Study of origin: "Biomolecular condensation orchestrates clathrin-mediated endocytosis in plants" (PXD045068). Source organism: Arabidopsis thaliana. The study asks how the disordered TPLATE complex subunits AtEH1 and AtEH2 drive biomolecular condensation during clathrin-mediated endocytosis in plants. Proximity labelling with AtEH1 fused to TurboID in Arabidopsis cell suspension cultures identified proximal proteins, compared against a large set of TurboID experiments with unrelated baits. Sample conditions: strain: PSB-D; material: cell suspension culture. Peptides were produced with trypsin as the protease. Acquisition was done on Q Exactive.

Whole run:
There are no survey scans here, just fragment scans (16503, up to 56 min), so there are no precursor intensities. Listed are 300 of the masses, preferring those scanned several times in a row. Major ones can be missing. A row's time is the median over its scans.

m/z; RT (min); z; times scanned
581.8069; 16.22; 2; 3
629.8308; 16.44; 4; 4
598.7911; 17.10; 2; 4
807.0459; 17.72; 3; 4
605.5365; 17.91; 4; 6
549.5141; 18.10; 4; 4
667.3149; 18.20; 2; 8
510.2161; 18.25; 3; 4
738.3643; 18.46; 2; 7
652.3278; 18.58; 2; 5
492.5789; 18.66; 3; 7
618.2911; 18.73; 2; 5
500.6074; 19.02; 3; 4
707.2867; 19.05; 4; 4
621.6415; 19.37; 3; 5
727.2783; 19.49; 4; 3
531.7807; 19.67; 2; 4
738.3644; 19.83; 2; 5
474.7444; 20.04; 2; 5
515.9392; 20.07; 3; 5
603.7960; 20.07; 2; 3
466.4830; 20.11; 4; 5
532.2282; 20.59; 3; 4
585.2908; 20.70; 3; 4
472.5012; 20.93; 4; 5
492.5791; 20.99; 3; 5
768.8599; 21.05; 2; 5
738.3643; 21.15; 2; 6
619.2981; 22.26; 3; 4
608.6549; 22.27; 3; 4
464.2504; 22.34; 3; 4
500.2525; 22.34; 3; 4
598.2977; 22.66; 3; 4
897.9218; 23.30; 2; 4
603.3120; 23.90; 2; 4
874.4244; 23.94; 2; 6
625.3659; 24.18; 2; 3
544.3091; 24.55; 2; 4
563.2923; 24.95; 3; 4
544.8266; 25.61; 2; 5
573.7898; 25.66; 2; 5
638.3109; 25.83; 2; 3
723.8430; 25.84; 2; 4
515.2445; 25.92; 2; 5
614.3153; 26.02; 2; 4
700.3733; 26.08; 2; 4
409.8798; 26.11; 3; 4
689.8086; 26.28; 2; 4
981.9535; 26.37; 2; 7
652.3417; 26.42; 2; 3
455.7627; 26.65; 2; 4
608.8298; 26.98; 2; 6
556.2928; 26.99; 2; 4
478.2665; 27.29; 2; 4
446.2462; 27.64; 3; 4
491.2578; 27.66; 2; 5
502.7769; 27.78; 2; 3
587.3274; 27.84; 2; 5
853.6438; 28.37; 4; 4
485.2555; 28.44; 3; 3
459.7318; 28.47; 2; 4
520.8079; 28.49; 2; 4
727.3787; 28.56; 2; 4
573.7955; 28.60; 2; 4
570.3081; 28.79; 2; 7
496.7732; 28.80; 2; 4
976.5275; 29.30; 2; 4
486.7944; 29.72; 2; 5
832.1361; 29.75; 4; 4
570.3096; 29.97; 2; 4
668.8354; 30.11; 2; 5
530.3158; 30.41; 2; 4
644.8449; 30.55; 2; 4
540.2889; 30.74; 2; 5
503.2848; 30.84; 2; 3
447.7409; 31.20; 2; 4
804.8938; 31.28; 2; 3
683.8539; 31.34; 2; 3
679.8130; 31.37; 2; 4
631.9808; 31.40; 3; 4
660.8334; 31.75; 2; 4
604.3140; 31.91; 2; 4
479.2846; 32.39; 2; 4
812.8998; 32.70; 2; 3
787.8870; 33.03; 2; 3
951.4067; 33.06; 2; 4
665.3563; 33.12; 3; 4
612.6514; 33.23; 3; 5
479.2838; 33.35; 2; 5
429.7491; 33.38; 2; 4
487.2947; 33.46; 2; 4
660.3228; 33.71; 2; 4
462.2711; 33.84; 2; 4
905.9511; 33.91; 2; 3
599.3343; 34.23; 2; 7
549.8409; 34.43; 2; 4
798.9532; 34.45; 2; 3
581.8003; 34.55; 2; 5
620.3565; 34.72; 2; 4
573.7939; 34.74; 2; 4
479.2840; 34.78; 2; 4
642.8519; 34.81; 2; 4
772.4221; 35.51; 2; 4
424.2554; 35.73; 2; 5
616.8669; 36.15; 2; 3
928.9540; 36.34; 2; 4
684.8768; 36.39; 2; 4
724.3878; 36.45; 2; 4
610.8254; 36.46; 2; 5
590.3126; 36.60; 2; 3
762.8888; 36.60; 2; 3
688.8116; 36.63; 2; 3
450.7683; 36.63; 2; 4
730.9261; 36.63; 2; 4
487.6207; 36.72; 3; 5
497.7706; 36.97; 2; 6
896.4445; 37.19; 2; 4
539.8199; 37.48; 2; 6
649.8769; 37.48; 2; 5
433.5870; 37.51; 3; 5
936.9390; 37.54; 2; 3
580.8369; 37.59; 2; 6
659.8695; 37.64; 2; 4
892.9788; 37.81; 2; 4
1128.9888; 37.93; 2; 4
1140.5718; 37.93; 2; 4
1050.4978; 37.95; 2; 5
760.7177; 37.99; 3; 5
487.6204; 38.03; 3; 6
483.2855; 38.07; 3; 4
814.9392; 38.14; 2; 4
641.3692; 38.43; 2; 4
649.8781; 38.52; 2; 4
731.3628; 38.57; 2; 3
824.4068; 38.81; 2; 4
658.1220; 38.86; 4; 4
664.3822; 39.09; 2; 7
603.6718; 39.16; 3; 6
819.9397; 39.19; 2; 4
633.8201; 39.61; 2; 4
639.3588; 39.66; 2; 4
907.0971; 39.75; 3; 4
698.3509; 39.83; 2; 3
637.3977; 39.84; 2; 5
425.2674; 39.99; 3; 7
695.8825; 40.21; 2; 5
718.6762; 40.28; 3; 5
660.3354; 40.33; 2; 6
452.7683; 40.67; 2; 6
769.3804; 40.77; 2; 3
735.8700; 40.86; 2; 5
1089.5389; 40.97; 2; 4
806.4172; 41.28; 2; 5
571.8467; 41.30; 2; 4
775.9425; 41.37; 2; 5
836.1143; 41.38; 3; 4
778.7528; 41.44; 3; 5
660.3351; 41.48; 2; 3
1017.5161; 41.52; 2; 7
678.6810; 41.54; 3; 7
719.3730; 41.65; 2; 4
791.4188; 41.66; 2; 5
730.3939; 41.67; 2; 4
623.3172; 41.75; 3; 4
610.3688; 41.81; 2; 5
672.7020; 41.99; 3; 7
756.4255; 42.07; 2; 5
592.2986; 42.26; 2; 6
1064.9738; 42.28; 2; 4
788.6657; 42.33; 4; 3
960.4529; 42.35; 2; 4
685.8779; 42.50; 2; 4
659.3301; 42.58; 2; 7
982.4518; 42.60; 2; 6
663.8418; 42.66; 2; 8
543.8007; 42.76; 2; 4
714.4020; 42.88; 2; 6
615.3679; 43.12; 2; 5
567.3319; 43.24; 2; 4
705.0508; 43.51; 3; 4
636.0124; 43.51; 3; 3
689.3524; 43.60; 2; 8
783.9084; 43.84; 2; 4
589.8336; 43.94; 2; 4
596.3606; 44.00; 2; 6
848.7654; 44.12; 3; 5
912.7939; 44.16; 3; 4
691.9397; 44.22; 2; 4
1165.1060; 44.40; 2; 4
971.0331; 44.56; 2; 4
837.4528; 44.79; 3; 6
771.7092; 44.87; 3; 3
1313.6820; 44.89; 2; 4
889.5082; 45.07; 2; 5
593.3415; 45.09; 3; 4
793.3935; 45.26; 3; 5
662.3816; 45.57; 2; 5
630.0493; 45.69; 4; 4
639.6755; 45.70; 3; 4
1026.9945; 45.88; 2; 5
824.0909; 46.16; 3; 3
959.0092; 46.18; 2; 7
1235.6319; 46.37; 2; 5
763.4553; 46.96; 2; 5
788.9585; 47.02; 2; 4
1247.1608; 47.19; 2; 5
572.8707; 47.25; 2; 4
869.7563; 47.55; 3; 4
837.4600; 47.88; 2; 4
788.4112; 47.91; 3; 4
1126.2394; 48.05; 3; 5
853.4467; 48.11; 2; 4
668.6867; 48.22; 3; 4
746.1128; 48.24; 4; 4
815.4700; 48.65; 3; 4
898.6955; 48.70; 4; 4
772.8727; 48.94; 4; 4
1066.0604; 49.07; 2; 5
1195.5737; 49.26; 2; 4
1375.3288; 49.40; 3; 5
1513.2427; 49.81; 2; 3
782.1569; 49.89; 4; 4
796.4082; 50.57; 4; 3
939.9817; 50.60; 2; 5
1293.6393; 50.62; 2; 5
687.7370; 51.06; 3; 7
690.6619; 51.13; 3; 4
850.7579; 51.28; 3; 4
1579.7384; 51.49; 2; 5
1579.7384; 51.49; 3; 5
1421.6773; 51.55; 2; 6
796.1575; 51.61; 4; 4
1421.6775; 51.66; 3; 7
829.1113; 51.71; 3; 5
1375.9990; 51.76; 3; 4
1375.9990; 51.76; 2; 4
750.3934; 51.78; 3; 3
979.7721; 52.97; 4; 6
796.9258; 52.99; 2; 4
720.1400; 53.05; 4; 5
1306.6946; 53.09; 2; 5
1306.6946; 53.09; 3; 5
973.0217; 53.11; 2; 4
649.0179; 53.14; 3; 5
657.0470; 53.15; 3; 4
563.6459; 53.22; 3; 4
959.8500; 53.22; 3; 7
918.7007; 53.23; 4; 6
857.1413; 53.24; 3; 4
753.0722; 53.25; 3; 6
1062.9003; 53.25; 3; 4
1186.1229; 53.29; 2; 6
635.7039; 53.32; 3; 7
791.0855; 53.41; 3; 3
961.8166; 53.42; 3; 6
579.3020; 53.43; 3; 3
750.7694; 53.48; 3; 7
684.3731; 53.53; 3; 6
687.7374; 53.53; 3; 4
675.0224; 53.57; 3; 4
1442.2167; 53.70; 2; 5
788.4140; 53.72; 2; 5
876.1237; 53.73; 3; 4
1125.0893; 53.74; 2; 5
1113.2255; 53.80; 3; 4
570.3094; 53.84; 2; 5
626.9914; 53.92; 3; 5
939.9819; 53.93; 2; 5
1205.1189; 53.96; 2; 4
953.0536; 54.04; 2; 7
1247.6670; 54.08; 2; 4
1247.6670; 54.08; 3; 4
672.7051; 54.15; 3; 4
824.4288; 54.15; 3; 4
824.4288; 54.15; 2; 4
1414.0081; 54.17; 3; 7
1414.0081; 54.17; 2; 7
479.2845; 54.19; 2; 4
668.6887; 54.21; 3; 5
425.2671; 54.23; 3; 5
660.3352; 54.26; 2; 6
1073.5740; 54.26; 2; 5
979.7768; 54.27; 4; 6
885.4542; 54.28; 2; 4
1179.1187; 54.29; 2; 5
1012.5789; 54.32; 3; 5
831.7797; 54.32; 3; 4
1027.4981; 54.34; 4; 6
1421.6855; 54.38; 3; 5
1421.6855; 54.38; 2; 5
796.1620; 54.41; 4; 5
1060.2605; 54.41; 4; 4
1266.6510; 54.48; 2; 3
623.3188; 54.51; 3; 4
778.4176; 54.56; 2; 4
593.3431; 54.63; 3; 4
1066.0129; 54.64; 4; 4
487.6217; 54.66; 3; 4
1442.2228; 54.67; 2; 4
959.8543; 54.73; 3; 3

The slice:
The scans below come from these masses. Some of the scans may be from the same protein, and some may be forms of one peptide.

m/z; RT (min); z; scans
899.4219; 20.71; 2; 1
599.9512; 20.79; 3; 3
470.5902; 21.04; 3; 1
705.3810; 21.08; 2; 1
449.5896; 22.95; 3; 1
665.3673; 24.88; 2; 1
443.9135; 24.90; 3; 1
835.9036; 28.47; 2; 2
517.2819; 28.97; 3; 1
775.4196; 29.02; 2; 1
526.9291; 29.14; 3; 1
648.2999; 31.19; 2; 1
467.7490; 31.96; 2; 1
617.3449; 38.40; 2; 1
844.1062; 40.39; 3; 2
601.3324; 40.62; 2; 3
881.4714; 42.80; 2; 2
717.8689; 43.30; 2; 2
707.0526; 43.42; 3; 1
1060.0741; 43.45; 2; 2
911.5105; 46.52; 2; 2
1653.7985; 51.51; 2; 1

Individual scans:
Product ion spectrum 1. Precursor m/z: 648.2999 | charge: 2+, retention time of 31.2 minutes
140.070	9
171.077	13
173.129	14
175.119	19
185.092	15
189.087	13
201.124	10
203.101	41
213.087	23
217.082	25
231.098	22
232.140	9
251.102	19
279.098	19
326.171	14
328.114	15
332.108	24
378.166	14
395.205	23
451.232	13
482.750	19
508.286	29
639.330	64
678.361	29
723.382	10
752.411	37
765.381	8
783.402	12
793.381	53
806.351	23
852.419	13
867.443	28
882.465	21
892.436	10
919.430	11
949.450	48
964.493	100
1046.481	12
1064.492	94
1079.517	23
Assigned peaks:
- y(1), 175.119
- y(2), 232.140
- y(3), 395.205
- y(4), 508.286
- y(5), 639.330
- y(6), 752.411
- y(7), 867.443
- y(8), 964.493
- y(8)(2+), 482.750
- y(9), 1079.517
- b(2), 217.082
- b(3), 332.108
- a(2), 189.087
- int. DP-28, 185.092
- int. DP, 213.087
- int. PDI, 326.171
- int. DDP, 328.114
Match: TDDPDIMIYGR
ID confidence: 0.99
Protein: GTPase LSG1-2 (LSG1-2, Q9SJF1)

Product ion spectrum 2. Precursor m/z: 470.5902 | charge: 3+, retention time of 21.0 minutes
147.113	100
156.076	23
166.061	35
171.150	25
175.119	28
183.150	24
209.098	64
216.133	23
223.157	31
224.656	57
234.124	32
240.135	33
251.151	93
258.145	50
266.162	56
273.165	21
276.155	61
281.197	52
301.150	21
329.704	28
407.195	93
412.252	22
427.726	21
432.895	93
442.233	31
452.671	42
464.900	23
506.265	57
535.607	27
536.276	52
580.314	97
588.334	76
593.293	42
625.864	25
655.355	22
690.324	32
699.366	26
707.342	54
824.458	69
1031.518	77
Assigned peaks:
- y(1), 147.113
- y(2), 276.155
- y(3), 407.195
- y(4), 506.265
- y(5), 593.293
- y(6), 707.342
- y(9), 1031.518
- y(10)(2+), 580.314
- y(11)(3+), 432.895
- b(2), 251.151
- y(2)-18, 258.145
- a(2), 223.157
- int. HK, 266.162
- int. NSV, 301.150
Match: LHKPINNSVMEK
ID confidence: 0.99
Protein: Uncharacterized protein At5g12430 (Q94CJ9)

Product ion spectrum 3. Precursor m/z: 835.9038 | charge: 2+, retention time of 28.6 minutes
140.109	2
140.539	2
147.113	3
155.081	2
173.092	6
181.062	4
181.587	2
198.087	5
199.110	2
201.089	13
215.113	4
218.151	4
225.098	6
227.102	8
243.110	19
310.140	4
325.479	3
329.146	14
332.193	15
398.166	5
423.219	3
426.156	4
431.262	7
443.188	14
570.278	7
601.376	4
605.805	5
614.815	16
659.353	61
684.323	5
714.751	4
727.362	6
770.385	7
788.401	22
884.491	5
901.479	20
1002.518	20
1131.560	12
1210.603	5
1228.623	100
Assigned peaks:
- y(1), 147.113
- y(2), 218.151
- y(3), 332.193
- y(4), 431.262
- y(6), 659.353
- y(7), 788.401
- y(8), 901.479
- y(9), 1002.518
- y(10), 1131.560
- y(11), 1228.623
- y(11)(2+), 614.815
- b(2), 201.089
- b(3), 329.146
- b(4), 443.188
- y(7)-18, 770.385
- y(11)-18, 1210.603
- y(11)-18(2+), 605.805
- b(4)-17, 426.156
- a(2), 173.092
- int. PE-28, 199.110
- int. QN-28, 215.113
- int. PE, 227.102
- int. QN, 243.110
- int. PETLE, 570.278
Match: AEQNPETLEPMVNAK
ID confidence: 0.99
Protein: COP9 signalosome complex subunit 1 (CSN1, P45432)

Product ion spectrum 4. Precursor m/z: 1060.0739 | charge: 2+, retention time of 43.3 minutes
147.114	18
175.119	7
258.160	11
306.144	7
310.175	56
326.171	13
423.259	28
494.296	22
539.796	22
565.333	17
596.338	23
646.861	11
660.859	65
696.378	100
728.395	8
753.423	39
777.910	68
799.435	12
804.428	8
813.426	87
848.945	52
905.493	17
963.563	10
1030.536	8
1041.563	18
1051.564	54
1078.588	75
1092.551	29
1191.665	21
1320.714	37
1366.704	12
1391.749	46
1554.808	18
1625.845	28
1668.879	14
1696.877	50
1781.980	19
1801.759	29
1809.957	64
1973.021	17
Assigned peaks:
- y(1), 147.114
- y(2), 310.175
- y(3), 423.259
- y(4), 494.296
- y(5), 565.333
- y(6), 728.395
- y(7), 799.435
- y(9), 1041.563
- b(7), 753.423
- b(9), 963.563
- b(10), 1078.588
- b(10)(2+), 539.796
- b(11), 1191.665
- b(11)(2+), 596.338
- b(12), 1320.714
- b(12)(2+), 660.859
- b(13), 1391.749
- b(13)(2+), 696.378
- b(14), 1554.808
- b(14)(2+), 777.910
- b(15), 1625.845
- b(15)(2+), 813.426
- b(16), 1696.877
- b(16)(2+), 848.945
- b(17), 1809.957
- b(17)(2+), 905.493
- b(18), 1973.021
- b(15)-18(2+), 804.428
- a(17), 1781.980
- precursor-17(2+), 1051.564
- int. AYA, 306.144
- int. PLD, 326.171
Match: RPIISGEPLDIEAYAALYK
ID confidence: 0.98
Protein: COP9 signalosome complex subunit 1 (CSN1, P45432)

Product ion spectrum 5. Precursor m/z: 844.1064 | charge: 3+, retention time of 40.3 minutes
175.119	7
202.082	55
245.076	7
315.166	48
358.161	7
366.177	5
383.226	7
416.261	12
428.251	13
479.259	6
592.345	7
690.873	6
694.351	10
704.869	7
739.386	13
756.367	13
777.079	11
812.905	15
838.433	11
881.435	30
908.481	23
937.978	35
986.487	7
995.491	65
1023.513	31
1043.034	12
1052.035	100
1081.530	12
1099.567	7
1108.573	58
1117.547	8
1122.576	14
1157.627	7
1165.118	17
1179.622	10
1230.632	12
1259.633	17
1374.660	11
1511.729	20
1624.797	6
Assigned peaks:
- y(1), 175.119
- y(3), 416.261
- y(5), 694.351
- y(7), 908.481
- y(8), 1023.513
- y(9), 1122.576
- y(10), 1259.633
- y(11), 1374.660
- y(12), 1511.729
- y(12)(2+), 756.367
- y(13), 1624.797
- y(13)(2+), 812.905
- y(14)(2+), 881.435
- y(15)(2+), 937.978
- y(16)(2+), 995.491
- y(17)(2+), 1052.035
- y(18)(2+), 1108.573
- y(18)(3+), 739.386
- y(19)(2+), 1165.118
- y(19)(3+), 777.079
- b(2), 202.082
- b(3), 315.166
- b(4), 428.251
- b(12)(2+), 704.869
- y(16)-18(2+), 986.487
- y(17)-18(2+), 1043.034
- y(18)-18(2+), 1099.567
- precursor-17(3+), 838.433
- int. DIH, 366.177
- int. LDIH, 479.259
Match: SNLLLDIHLHDHVDTLYDQIR
ID confidence: 0.99
Protein: COP9 signalosome complex subunit 1 (CSN1, P45432)

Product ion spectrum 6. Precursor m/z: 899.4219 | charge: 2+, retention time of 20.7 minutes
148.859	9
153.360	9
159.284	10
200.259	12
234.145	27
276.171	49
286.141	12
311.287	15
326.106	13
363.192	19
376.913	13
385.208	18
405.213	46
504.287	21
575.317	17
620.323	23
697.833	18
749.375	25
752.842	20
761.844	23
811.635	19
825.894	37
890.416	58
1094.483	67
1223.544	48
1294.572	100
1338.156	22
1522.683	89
Assigned peaks:
- y(2), 234.145
- y(3), 363.192
- y(5), 620.323
- y(6), 749.375
- y(9), 1094.483
- y(10), 1223.544
- y(11), 1294.572
- y(13), 1522.683
- y(13)(2+), 761.844
- y(14)(2+), 825.894
- b(2), 276.171
- b(3), 405.213
- b(4), 504.287
- b(5), 575.317
- y(13)-18(2+), 752.842
- precursor-18(2+), 890.416
Match: FKEVAESEEEKEESK
ID confidence: 0.99
Protein: Ran-binding protein 1 homolog a (RANBP1A, Q9LMK7) (or a close relative)

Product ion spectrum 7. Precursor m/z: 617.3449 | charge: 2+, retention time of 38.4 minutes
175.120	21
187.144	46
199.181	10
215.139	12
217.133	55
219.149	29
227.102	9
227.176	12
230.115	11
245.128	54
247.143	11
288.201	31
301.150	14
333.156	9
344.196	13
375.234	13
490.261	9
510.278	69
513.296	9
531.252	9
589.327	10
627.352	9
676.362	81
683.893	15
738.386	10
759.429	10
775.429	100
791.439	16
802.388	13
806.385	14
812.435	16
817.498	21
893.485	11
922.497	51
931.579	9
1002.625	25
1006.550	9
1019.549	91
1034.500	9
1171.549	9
Assigned peaks:
- y(1), 175.120
- y(3), 375.234
- y(4), 490.261
- y(5), 589.327
- y(6), 676.362
- y(7), 775.429
- y(8), 922.497
- y(9), 1019.549
- y(9)(2+), 510.278
- b(2), 215.139
- b(6)-18, 627.352
- a(2), 187.144
- int. PF-28, 217.133
- int. FV-28, 219.149
- int. PF, 245.128
- int. FV, 247.143
- int. PFV, 344.196
Match: TLPFVSVDLSR
ID confidence: 0.99
Protein: COP9 signalosome complex subunit 1 (CSN1, P45432)

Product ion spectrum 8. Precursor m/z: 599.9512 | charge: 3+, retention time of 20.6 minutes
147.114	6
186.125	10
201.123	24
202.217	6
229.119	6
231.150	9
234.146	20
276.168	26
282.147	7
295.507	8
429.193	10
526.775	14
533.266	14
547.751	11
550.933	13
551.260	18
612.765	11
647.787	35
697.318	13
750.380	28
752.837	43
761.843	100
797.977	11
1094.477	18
The same neutral mass as scan 6, in a different charge state and at about the same time. Shared peaks include scan 6's b(2), y(2), y(9) and y(13)(2+).
Assigned peaks:
- y(1), 147.114
- y(2), 234.146
- y(9), 1094.477
- y(9)(2+), 547.751
- y(11)(2+), 647.787
- y(12)(2+), 697.318
- y(13)(2+), 761.843
- y(14)(3+), 550.933
- b(2), 276.168
- y(13)-18(2+), 752.837
- int. EV-28, 201.123
- int. EV, 229.119
Match: FKEVAESEEEKEESK
ID confidence: 0.90
Protein: Ran-binding protein 1 homolog a (RANBP1A, Q9LMK7) (or a close relative)

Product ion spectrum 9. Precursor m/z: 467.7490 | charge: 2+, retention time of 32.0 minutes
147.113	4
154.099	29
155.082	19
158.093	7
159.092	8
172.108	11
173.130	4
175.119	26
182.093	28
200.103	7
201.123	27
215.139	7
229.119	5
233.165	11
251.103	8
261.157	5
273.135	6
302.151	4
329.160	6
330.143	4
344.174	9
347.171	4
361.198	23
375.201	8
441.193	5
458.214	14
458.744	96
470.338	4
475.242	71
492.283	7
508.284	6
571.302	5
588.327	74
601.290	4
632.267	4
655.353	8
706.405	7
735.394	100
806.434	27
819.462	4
Assigned peaks:
- y(1), 175.119
- y(2), 361.198
- y(3), 475.242
- y(4), 588.327
- y(5), 735.394
- y(6), 806.434
- b(2), 200.103
- b(3), 347.171
- y(1)-17, 158.093
- y(2)-17, 344.174
- y(3)-17, 458.214
- y(4)-17, 571.302
- b(2)-18, 182.093
- b(3)-18, 329.160
- b(3)-17, 330.143
- a(2), 172.108
- precursor-18(2+), 458.744
- int. FLN, 375.201
- imm. W, 159.092
Match: QAFLNWR
ID confidence: 0.99
Protein: GTPase LSG1-2 (LSG1-2, Q9SJF1)

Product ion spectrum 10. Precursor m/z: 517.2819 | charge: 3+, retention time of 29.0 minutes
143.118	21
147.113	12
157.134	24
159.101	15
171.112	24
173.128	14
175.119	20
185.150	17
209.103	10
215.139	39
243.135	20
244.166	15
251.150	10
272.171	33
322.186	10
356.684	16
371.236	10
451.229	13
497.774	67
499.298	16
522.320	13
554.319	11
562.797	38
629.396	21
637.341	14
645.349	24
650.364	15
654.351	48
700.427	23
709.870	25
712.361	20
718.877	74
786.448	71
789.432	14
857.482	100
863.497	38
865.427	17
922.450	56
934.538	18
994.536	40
Assigned peaks:
- y(1), 175.119
- y(2), 272.171
- y(3), 371.236
- y(4), 499.298
- y(7), 786.448
- y(8), 857.482
- y(9), 994.536
- y(9)(2+), 497.774
- y(10)(2+), 554.319
- y(12)(2+), 654.351
- y(13)(2+), 718.877
- b(2), 243.135
- y(12)-18(2+), 645.349
- y(13)-18(2+), 709.870
- a(2), 215.139
- int. HA, 209.103
- int. LH, 251.150
- int. ALH, 322.186
- int. EALH, 451.229
Match: IEEALHASSLQVPR
ID confidence: 0.99
Protein: GTPase LSG1-2 (LSG1-2, Q9SJF1)

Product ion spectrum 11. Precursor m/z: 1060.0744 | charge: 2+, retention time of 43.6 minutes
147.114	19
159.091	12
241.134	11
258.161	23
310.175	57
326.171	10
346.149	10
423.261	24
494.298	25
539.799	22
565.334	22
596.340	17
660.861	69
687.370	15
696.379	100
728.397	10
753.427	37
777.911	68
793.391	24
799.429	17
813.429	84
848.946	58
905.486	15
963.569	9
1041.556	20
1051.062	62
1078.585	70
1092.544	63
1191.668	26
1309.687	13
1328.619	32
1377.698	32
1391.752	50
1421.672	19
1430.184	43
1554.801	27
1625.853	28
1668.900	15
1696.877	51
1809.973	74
Same precursor as scan 4 and at about the same time. The peaks in common include scan 4's y(1), y(2), y(3), y(4), y(5), y(6), y(7) and y(9).
Assigned peaks:
- y(1), 147.114
- y(2), 310.175
- y(3), 423.261
- y(4), 494.298
- y(5), 565.334
- y(6), 728.397
- y(7), 799.429
- y(9), 1041.556
- b(7), 753.427
- b(9), 963.569
- b(10), 1078.585
- b(10)(2+), 539.799
- b(11), 1191.668
- b(11)(2+), 596.340
- b(12)(2+), 660.861
- b(13), 1391.752
- b(13)(2+), 696.379
- b(14), 1554.801
- b(14)(2+), 777.911
- b(15), 1625.853
- b(15)(2+), 813.429
- b(16), 1696.877
- b(16)(2+), 848.946
- b(17), 1809.973
- b(17)(2+), 905.486
- b(13)-18(2+), 687.370
- a(16), 1668.900
- precursor-18(2+), 1051.062
- int. PLD, 326.171
Match: RPIISGEPLDIEAYAALYK
ID confidence: 0.99
Protein: COP9 signalosome complex subunit 1 (CSN1, P45432)

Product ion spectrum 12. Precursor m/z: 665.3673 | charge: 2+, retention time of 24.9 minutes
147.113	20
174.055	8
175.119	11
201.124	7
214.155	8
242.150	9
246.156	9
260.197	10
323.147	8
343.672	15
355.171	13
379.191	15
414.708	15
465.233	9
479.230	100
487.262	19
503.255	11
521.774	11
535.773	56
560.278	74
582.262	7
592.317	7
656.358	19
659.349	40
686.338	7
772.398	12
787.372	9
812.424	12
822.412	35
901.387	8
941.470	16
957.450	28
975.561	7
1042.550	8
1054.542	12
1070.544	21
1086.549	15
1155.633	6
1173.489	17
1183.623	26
Assigned peaks:
- y(1), 147.113
- y(2), 260.197
- y(9), 975.561
- b(3), 355.171
- b(6), 686.338
- b(6)(2+), 343.672
- b(7)(2+), 379.191
- b(8)(2+), 414.708
- b(9), 957.450
- b(9)(2+), 479.230
- b(10), 1070.544
- b(10)(2+), 535.773
- b(11), 1183.623
- b(11)(2+), 592.317
- a(11), 1155.633
- precursor-18(2+), 656.358
Match: [Gln->pyro-Glu]-QSRPPHAAELLK
ID confidence: 0.99
Protein: GTPase LSG1-2 (LSG1-2, Q9SJF1)

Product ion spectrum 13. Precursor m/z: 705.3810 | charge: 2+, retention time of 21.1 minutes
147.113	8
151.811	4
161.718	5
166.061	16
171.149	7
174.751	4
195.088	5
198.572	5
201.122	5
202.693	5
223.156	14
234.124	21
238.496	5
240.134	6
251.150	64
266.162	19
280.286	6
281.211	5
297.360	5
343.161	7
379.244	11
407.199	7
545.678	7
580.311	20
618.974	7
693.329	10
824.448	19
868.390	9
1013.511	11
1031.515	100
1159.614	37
The same neutral mass as scan 2, at another charge and at about the same time. Shared peaks include that scan's b(2), y(1), y(3), y(9) and y(10)(2+).
Assigned peaks:
- y(1), 147.113
- y(3), 407.199
- y(9), 1031.515
- y(10), 1159.614
- y(10)(2+), 580.311
- b(2), 251.150
- b(3), 379.244
- y(9)-18, 1013.511
- a(2), 223.156
- int. HK, 266.162
Match: LHKPINNSVMEK
ID confidence: 0.90
Protein: Uncharacterized protein At5g12430 (Q94CJ9)

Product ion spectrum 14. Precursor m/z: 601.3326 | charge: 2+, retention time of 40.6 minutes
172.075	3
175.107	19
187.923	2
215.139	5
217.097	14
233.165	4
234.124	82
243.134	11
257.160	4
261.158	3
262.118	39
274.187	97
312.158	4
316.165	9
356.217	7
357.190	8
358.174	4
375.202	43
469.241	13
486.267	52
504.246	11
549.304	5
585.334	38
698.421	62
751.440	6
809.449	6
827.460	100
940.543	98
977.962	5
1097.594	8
Assigned peaks:
- y(2), 274.187
- y(4), 486.267
- y(5), 585.334
- y(6), 698.421
- y(7), 827.460
- y(8), 940.543
- b(2), 262.118
- b(3), 375.202
- b(4), 504.246
- y(2)-17, 257.160
- y(4)-17, 469.241
- y(7)-18, 809.449
- b(3)-18, 357.190
- b(3)-17, 358.174
- a(2), 234.124
- int. LE-28, 215.139
- int. FL-28, 233.165
- int. LE, 243.134
- int. FL, 261.158
- int. VPD, 312.158
- int. LEL, 356.217
Match: NFLELVPDVR
ID confidence: 0.99
Protein: COP9 signalosome complex subunit 1 (CSN1, P45432)

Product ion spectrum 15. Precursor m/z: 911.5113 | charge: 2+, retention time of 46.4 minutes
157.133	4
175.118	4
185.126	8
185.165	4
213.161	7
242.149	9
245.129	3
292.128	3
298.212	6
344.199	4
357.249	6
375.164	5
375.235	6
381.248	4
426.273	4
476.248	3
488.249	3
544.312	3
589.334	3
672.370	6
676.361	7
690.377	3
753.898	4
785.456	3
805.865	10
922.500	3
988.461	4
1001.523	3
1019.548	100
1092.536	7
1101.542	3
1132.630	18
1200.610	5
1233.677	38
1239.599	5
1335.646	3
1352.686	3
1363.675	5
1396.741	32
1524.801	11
Relative to scan 7, this peptide measures about 588.33 Da heavier. Recurring here: that scan's y(1), y(3), y(6), y(8) and y(9).
Assigned peaks:
- y(1), 175.118
- y(3), 375.235
- y(6), 676.361
- y(8), 922.500
- y(9), 1019.548
- y(10), 1132.630
- y(12), 1396.741
- y(13), 1524.801
- b(2), 185.126
- b(3), 298.212
- b(4), 426.273
- b(5), 589.334
- b(6), 690.377
- b(11), 1233.677
- y(2)-17, 245.129
- y(9)-18, 1001.523
- y(13)-18(2+), 753.898
- b(6)-18, 672.370
- b(7)-18, 785.456
- a(2), 157.133
- int. IQ, 242.149
- int. QY, 292.128
Match: ALIQYTLPFVSVDLSR
ID confidence: 0.99
Protein: COP9 signalosome complex subunit 1 (CSN1, P45432)

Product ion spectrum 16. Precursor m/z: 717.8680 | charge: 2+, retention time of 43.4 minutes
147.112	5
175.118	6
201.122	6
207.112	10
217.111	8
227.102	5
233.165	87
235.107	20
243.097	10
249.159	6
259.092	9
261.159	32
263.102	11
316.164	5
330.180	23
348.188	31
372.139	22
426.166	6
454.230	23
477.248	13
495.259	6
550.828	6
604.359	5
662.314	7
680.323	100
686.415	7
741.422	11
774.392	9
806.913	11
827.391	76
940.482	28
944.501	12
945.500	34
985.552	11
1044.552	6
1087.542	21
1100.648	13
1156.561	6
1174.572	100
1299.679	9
Assigned peaks:
- y(1), 147.112
- y(4), 454.230
- y(6), 680.323
- y(7), 827.391
- y(8), 940.482
- y(9), 1087.542
- y(10), 1174.572
- b(2), 261.159
- b(3), 348.188
- b(4), 495.259
- y(6)-18, 662.314
- y(10)-18, 1156.561
- b(3)-18, 330.180
- b(4)-18, 477.248
- a(2), 233.165
- int. IS, 201.122
- int. SF-28, 207.112
- int. PE, 227.102
- int. SF, 235.107
Match: FISFLFPEGSYK
ID confidence: 0.99
Protein: Uncharacterized protein (C24_LOCUS23348, A0A5S9Y801)

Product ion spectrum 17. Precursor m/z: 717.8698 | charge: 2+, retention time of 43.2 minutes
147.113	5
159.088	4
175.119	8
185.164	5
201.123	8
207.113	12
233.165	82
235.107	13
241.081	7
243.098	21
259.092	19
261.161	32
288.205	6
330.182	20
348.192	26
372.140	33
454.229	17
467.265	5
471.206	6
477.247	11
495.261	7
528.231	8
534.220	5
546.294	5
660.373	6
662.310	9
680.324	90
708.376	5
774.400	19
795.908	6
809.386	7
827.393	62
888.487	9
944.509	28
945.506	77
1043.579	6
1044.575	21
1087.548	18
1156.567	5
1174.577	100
Same precursor as scan 16 and at about the same time. Recurring here: scan 16's b(3), b(4), y(1), y(4), y(6), y(7), y(9) and y(10).
Assigned peaks:
- y(1), 147.113
- y(4), 454.229
- y(6), 680.324
- y(7), 827.393
- y(9), 1087.548
- y(10), 1174.577
- b(2), 261.161
- b(3), 348.192
- b(4), 495.261
- y(6)-18, 662.310
- y(7)-18, 809.386
- y(10)-18, 1156.567
- b(3)-18, 330.182
- b(4)-18, 477.247
- a(2), 233.165
- a(4), 467.265
- int. IS, 201.123
- int. SF-28, 207.113
- int. SF, 235.107
- int. PEGSY, 534.220
Match: FISFLFPEGSYK
ID confidence: 0.99
Protein: Uncharacterized protein (C24_LOCUS23348, A0A5S9Y801)

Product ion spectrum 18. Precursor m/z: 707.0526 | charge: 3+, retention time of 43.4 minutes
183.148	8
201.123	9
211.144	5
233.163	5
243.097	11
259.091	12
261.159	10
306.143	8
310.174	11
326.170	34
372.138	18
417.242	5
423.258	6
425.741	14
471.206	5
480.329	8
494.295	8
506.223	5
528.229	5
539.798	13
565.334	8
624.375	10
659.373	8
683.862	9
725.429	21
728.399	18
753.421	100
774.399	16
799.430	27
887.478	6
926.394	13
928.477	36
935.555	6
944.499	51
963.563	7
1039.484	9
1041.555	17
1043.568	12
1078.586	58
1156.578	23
The same neutral mass as scan 11, at another charge and at about the same time. Recurring here: scan 11's b(10)(2+), y(2), y(3), y(4), y(5), y(6), y(7) and y(9).
Assigned peaks:
- y(2), 310.174
- y(3), 423.258
- y(4), 494.295
- y(5), 565.334
- y(6), 728.399
- y(7), 799.430
- y(8), 928.477
- y(9), 1041.555
- y(10), 1156.578
- y(12)(2+), 683.862
- b(4), 480.329
- b(6), 624.375
- b(7), 753.421
- b(8)(2+), 425.741
- b(9), 963.563
- b(10), 1078.586
- b(10)(2+), 539.798
- a(7), 725.429
- int. PI-28, 183.148
- int. IS, 201.123
- int. PI, 211.144
- int. AYA, 306.143
- int. PLD, 326.170
Match: RPIISGEPLDIEAYAALYK
ID confidence: 0.99
Protein: COP9 signalosome complex subunit 1 (CSN1, P45432)

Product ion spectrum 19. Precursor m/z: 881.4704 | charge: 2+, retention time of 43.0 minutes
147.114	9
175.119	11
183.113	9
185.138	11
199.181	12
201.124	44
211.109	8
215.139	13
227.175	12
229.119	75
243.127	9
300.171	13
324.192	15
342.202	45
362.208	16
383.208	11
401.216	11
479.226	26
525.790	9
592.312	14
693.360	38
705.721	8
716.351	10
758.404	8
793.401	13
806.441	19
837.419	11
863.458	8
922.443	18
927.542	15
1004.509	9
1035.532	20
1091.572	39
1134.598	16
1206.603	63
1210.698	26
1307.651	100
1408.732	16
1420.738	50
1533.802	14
Assigned peaks:
- y(1), 147.114
- y(4), 479.226
- y(5), 592.312
- y(6), 693.360
- y(7), 806.441
- y(10), 1091.572
- y(11), 1206.603
- y(12), 1307.651
- y(13), 1420.738
- y(14), 1533.802
- b(2), 229.119
- b(3), 342.202
- y(14)-18(2+), 758.404
- b(2)-18, 211.109
- b(3)-18, 324.192
- a(2), 201.124
- int. IL-28, 199.181
- int. LT, 215.139
- int. IL, 227.175
Match: EVILTDGDLLTLSNMK
ID confidence: 0.99
Protein: Uncharacterized protein (C24_LOCUS23348, A0A5S9Y801)

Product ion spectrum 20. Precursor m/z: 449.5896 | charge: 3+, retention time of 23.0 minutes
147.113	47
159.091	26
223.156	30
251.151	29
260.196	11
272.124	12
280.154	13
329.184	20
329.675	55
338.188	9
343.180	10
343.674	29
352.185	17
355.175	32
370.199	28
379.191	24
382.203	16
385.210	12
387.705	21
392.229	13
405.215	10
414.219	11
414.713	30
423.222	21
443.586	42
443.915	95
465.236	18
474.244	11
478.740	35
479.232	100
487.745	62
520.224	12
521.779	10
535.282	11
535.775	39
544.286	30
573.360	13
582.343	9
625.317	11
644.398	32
Compared with scan 12, this peptide measures about 17.03 Da heavier. The peaks in common include scan 12's y(1) and y(2). Shifted by that mass, divided by the ion's charge: that scan's b(6)(2+) to 352.185, b(7)(2+) to 387.705, b(8)(2+) to 423.222, b(9)(2+) to 487.745, b(10)(2+) to 544.286.
Assigned peaks:
- y(1), 147.113
- y(2), 260.196
- y(5), 573.360
- y(6), 644.398
- b(6)(2+), 352.185
- b(7)(2+), 387.705
- b(8)(2+), 423.222
- b(9)(2+), 487.745
- b(10)(2+), 544.286
- b(3)-17, 355.175
- b(6)-18(2+), 343.180
- b(6)-17(2+), 343.674
- b(7)-17(2+), 379.191
- b(8)-18(2+), 414.219
- b(8)-17(2+), 414.713
- b(9)-18(2+), 478.740
- b(9)-17(2+), 479.232
- b(10)-18(2+), 535.282
- b(10)-17(2+), 535.775
- precursor-18(3+), 443.586
- precursor-17(3+), 443.915
- int. AAE, 272.124
- int. AAEL, 385.210
- int. PPHAA, 474.244
Match: QSRPPHAAELLK
ID confidence: 0.99
Protein: GTPase LSG1-2 (LSG1-2, Q9SJF1)

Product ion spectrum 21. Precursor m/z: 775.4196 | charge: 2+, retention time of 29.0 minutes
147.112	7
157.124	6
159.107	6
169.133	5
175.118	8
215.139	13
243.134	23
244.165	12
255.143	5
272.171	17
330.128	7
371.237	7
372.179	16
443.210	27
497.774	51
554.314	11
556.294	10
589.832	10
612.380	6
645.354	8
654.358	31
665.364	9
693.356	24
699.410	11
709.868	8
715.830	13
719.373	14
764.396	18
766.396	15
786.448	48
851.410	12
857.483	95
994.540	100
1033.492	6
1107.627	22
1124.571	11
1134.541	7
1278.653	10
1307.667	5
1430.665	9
Same neutral mass as scan 10, in a different charge state and at about the same time. Shared peaks include that scan's y(2), y(3), y(7), y(8), y(9), y(9)(2+), y(10)(2+) and y(12)(2+).
Assigned peaks:
- y(1), 175.118
- y(2), 272.171
- y(3), 371.237
- y(5), 612.380
- y(6), 699.410
- y(7), 786.448
- y(8), 857.483
- y(9), 994.540
- y(9)(2+), 497.774
- y(10), 1107.627
- y(10)(2+), 554.314
- y(11)(2+), 589.832
- y(12)(2+), 654.358
- b(2), 243.134
- b(3), 372.179
- b(4), 443.210
- b(5), 556.294
- b(6), 693.356
- b(7), 764.396
- b(8), 851.410
- b(12), 1278.653
- y(2)-17, 255.143
- y(12)-18(2+), 645.354
- y(13)-18(2+), 709.868
- a(2), 215.139
- a(6), 665.364
- int. EEA, 330.128
Match: IEEALHASSLQVPR
ID confidence: 0.99
Protein: GTPase LSG1-2 (LSG1-2, Q9SJF1)

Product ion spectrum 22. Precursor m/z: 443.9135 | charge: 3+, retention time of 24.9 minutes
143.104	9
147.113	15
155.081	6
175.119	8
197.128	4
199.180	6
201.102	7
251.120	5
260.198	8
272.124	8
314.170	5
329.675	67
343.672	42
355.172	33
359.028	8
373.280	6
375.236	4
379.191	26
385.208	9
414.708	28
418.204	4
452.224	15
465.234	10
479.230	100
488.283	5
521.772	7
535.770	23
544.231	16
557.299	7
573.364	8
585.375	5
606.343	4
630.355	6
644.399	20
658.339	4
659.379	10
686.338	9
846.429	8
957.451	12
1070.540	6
The same neutral mass as scan 12, in a different charge state and at about the same time. Recurring here: that scan's b(7)(2+), b(8)(2+), b(9), b(9)(2+), b(10), b(10)(2+), y(1) and y(2).
Assigned peaks:
- y(1), 147.113
- y(2), 260.198
- y(3), 373.280
- y(5), 573.364
- y(6), 644.399
- y(9)(2+), 488.283
- b(3), 355.172
- b(4), 452.224
- b(6), 686.338
- b(6)(2+), 343.672
- b(7)(2+), 379.191
- b(8)(2+), 414.708
- b(9), 957.451
- b(9)(2+), 479.230
- b(10), 1070.540
- b(10)(2+), 535.770
- a(6), 658.339
- int. AAE, 272.124
- int. AEL, 314.170
- int. AAEL, 385.208
Match: [Gln->pyro-Glu]-QSRPPHAAELLK
ID confidence: 0.99
Protein: GTPase LSG1-2 (LSG1-2, Q9SJF1)

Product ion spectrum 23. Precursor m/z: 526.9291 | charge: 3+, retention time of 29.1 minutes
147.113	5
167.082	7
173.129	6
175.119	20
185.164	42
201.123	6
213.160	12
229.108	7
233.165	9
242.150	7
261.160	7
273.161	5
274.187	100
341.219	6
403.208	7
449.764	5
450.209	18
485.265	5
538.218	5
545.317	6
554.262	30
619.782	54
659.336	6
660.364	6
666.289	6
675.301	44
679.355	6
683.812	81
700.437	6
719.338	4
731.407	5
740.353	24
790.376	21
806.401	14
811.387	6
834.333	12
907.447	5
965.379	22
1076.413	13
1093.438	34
Assigned peaks:
- y(1), 175.119
- y(2), 274.187
- y(4), 545.317
- y(4)(2+), 273.161
- y(9)(2+), 554.262
- y(10)(2+), 619.782
- y(11)(2+), 683.812
- y(12)(2+), 740.353
- b(2), 213.160
- b(3), 341.219
- y(6)-17, 790.376
- y(11)-17(2+), 675.301
- a(2), 185.164
- int. LQ, 242.150
Match: VLQMGNEFDRDVR
ID confidence: 0.99
Protein: COP9 signalosome complex subunit 1 (CSN1, P45432)

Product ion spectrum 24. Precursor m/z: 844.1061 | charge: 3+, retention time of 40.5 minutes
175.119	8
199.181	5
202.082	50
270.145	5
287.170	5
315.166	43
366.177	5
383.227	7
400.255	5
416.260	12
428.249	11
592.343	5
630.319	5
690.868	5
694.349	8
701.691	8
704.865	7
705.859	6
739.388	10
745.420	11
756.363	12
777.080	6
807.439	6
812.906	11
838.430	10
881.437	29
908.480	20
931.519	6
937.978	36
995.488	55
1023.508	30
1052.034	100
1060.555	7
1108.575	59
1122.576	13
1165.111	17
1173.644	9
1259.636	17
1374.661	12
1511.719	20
The same precursor as scan 5 and at about the same time. The peaks in common include scan 5's y(14)(2+), y(15)(2+), y(16)(2+), y(17)(2+), y(18)(2+), y(18)(3+), y(19)(2+) and y(19)(3+).
Assigned peaks:
- y(1), 175.119
- y(3), 416.260
- y(5), 694.349
- y(6), 807.439
- y(7), 908.480
- y(8), 1023.508
- y(9), 1122.576
- y(10), 1259.636
- y(10)(2+), 630.319
- y(11), 1374.661
- y(12), 1511.719
- y(12)(2+), 756.363
- y(13)(2+), 812.906
- y(14)(2+), 881.437
- y(15)(2+), 937.978
- y(16)(2+), 995.488
- y(17)(2+), 1052.034
- y(18)(2+), 1108.575
- y(18)(3+), 739.388
- y(19)(2+), 1165.111
- y(19)(3+), 777.080
- b(2), 202.082
- b(3), 315.166
- b(4), 428.249
- b(12)(2+), 704.865
- a(3), 287.170
- a(4), 400.255
- precursor-17(3+), 838.430
- int. DIH, 366.177
Match: SNLLLDIHLHDHVDTLYDQIR
ID confidence: 0.99
Protein: COP9 signalosome complex subunit 1 (CSN1, P45432)
Likely interfering peptide: ILSVVLESVPVSSSIR/2 at m/z 843.00, with y(7) 745.420, y(9) 931.519, y(10) 1060.555, y(11) 1173.644

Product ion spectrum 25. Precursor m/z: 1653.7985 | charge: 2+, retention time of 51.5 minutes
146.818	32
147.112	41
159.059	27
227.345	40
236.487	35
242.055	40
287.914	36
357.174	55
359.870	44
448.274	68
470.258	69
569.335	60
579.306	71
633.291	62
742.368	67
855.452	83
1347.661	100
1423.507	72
Assigned peaks:
- y(1), 147.112
- y(4), 448.274
- y(5), 579.306
- y(6), 742.368
- y(7), 855.452
- y(11), 1347.661
- b(4), 470.258
- b(5), 569.335
- int. INE, 357.174
Match: LINEVELEN[Deamidated]GEVLDEVYEEYALYMLTSK
ID confidence: 0.75
Lower-ranked matches: LINEVELENGEVLDEVYEEYALYMLTSK isolated at M+1 (confidence 0.15)
Protein: Uncharacterized protein (C24_LOCUS23348, A0A5S9Y801)

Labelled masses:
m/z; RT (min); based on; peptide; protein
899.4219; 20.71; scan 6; FKEVAESEEEKEESK; RANBP1A (or a close relative)
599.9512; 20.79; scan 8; FKEVAESEEEKEESK; RANBP1A (or a close relative)
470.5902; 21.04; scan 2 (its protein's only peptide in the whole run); LHKPINNSVMEK; Uncharacterized protein At5g12430 (Q94CJ9) (rests on one peptide)
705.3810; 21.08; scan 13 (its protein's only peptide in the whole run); LHKPINNSVMEK; Uncharacterized protein At5g12430 (Q94CJ9) (rests on one peptide)
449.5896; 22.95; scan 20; QSRPPHAAELLK; LSG1-2
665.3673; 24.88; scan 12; [Gln->pyro-Glu]-QSRPPHAAELLK; LSG1-2
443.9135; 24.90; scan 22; [Gln->pyro-Glu]-QSRPPHAAELLK; LSG1-2
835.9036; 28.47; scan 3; AEQNPETLEPMVNAK; CSN1
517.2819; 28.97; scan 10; IEEALHASSLQVPR; LSG1-2
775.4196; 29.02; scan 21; IEEALHASSLQVPR; LSG1-2
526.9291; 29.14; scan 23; VLQMGNEFDRDVR; CSN1
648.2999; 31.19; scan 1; TDDPDIMIYGR; LSG1-2
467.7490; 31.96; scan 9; QAFLNWR; LSG1-2
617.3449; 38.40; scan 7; TLPFVSVDLSR; CSN1
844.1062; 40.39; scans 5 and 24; SNLLLDIHLHDHVDTLYDQIR; CSN1
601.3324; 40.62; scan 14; NFLELVPDVR; CSN1
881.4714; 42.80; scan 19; EVILTDGDLLTLSNMK; Uncharacterized protein (A0A5S9Y801)
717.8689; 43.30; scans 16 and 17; FISFLFPEGSYK; Uncharacterized protein (A0A5S9Y801)
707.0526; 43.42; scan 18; RPIISGEPLDIEAYAALYK; CSN1
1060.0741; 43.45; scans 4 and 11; RPIISGEPLDIEAYAALYK; CSN1
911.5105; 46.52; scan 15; ALIQYTLPFVSVDLSR; CSN1
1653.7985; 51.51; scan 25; LINEVELEN[Deamidated]GEVLDEVYEEYALYMLTSK (uncertain); Uncharacterized protein (A0A5S9Y801)

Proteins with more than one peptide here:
- Scans 1, 9, 10, 12, 20, 21 and 22: 4 peptides of GTPase LSG1-2 (LSG1-2, Q9SJF1). These scans cover residues 96-109, 128-134, 260-270 and 422-433 of its 589 residues.
- Scans 3, 4, 5, 7, 11, 14, 15, 18, 23 and 24: 7 peptides of COP9 signalosome complex subunit 1 (CSN1, P45432). These scans cover residues 26-44, 202-216, 287-296, 319-339, 342-357 and 408-420 of its 441 residues.
- Scans 16, 17, 19 and 25: 3 peptides of Uncharacterized protein (C24_LOCUS23348, A0A5S9Y801). These scans cover residues 70-97, 111-122 and 195-210 of its 936 residues.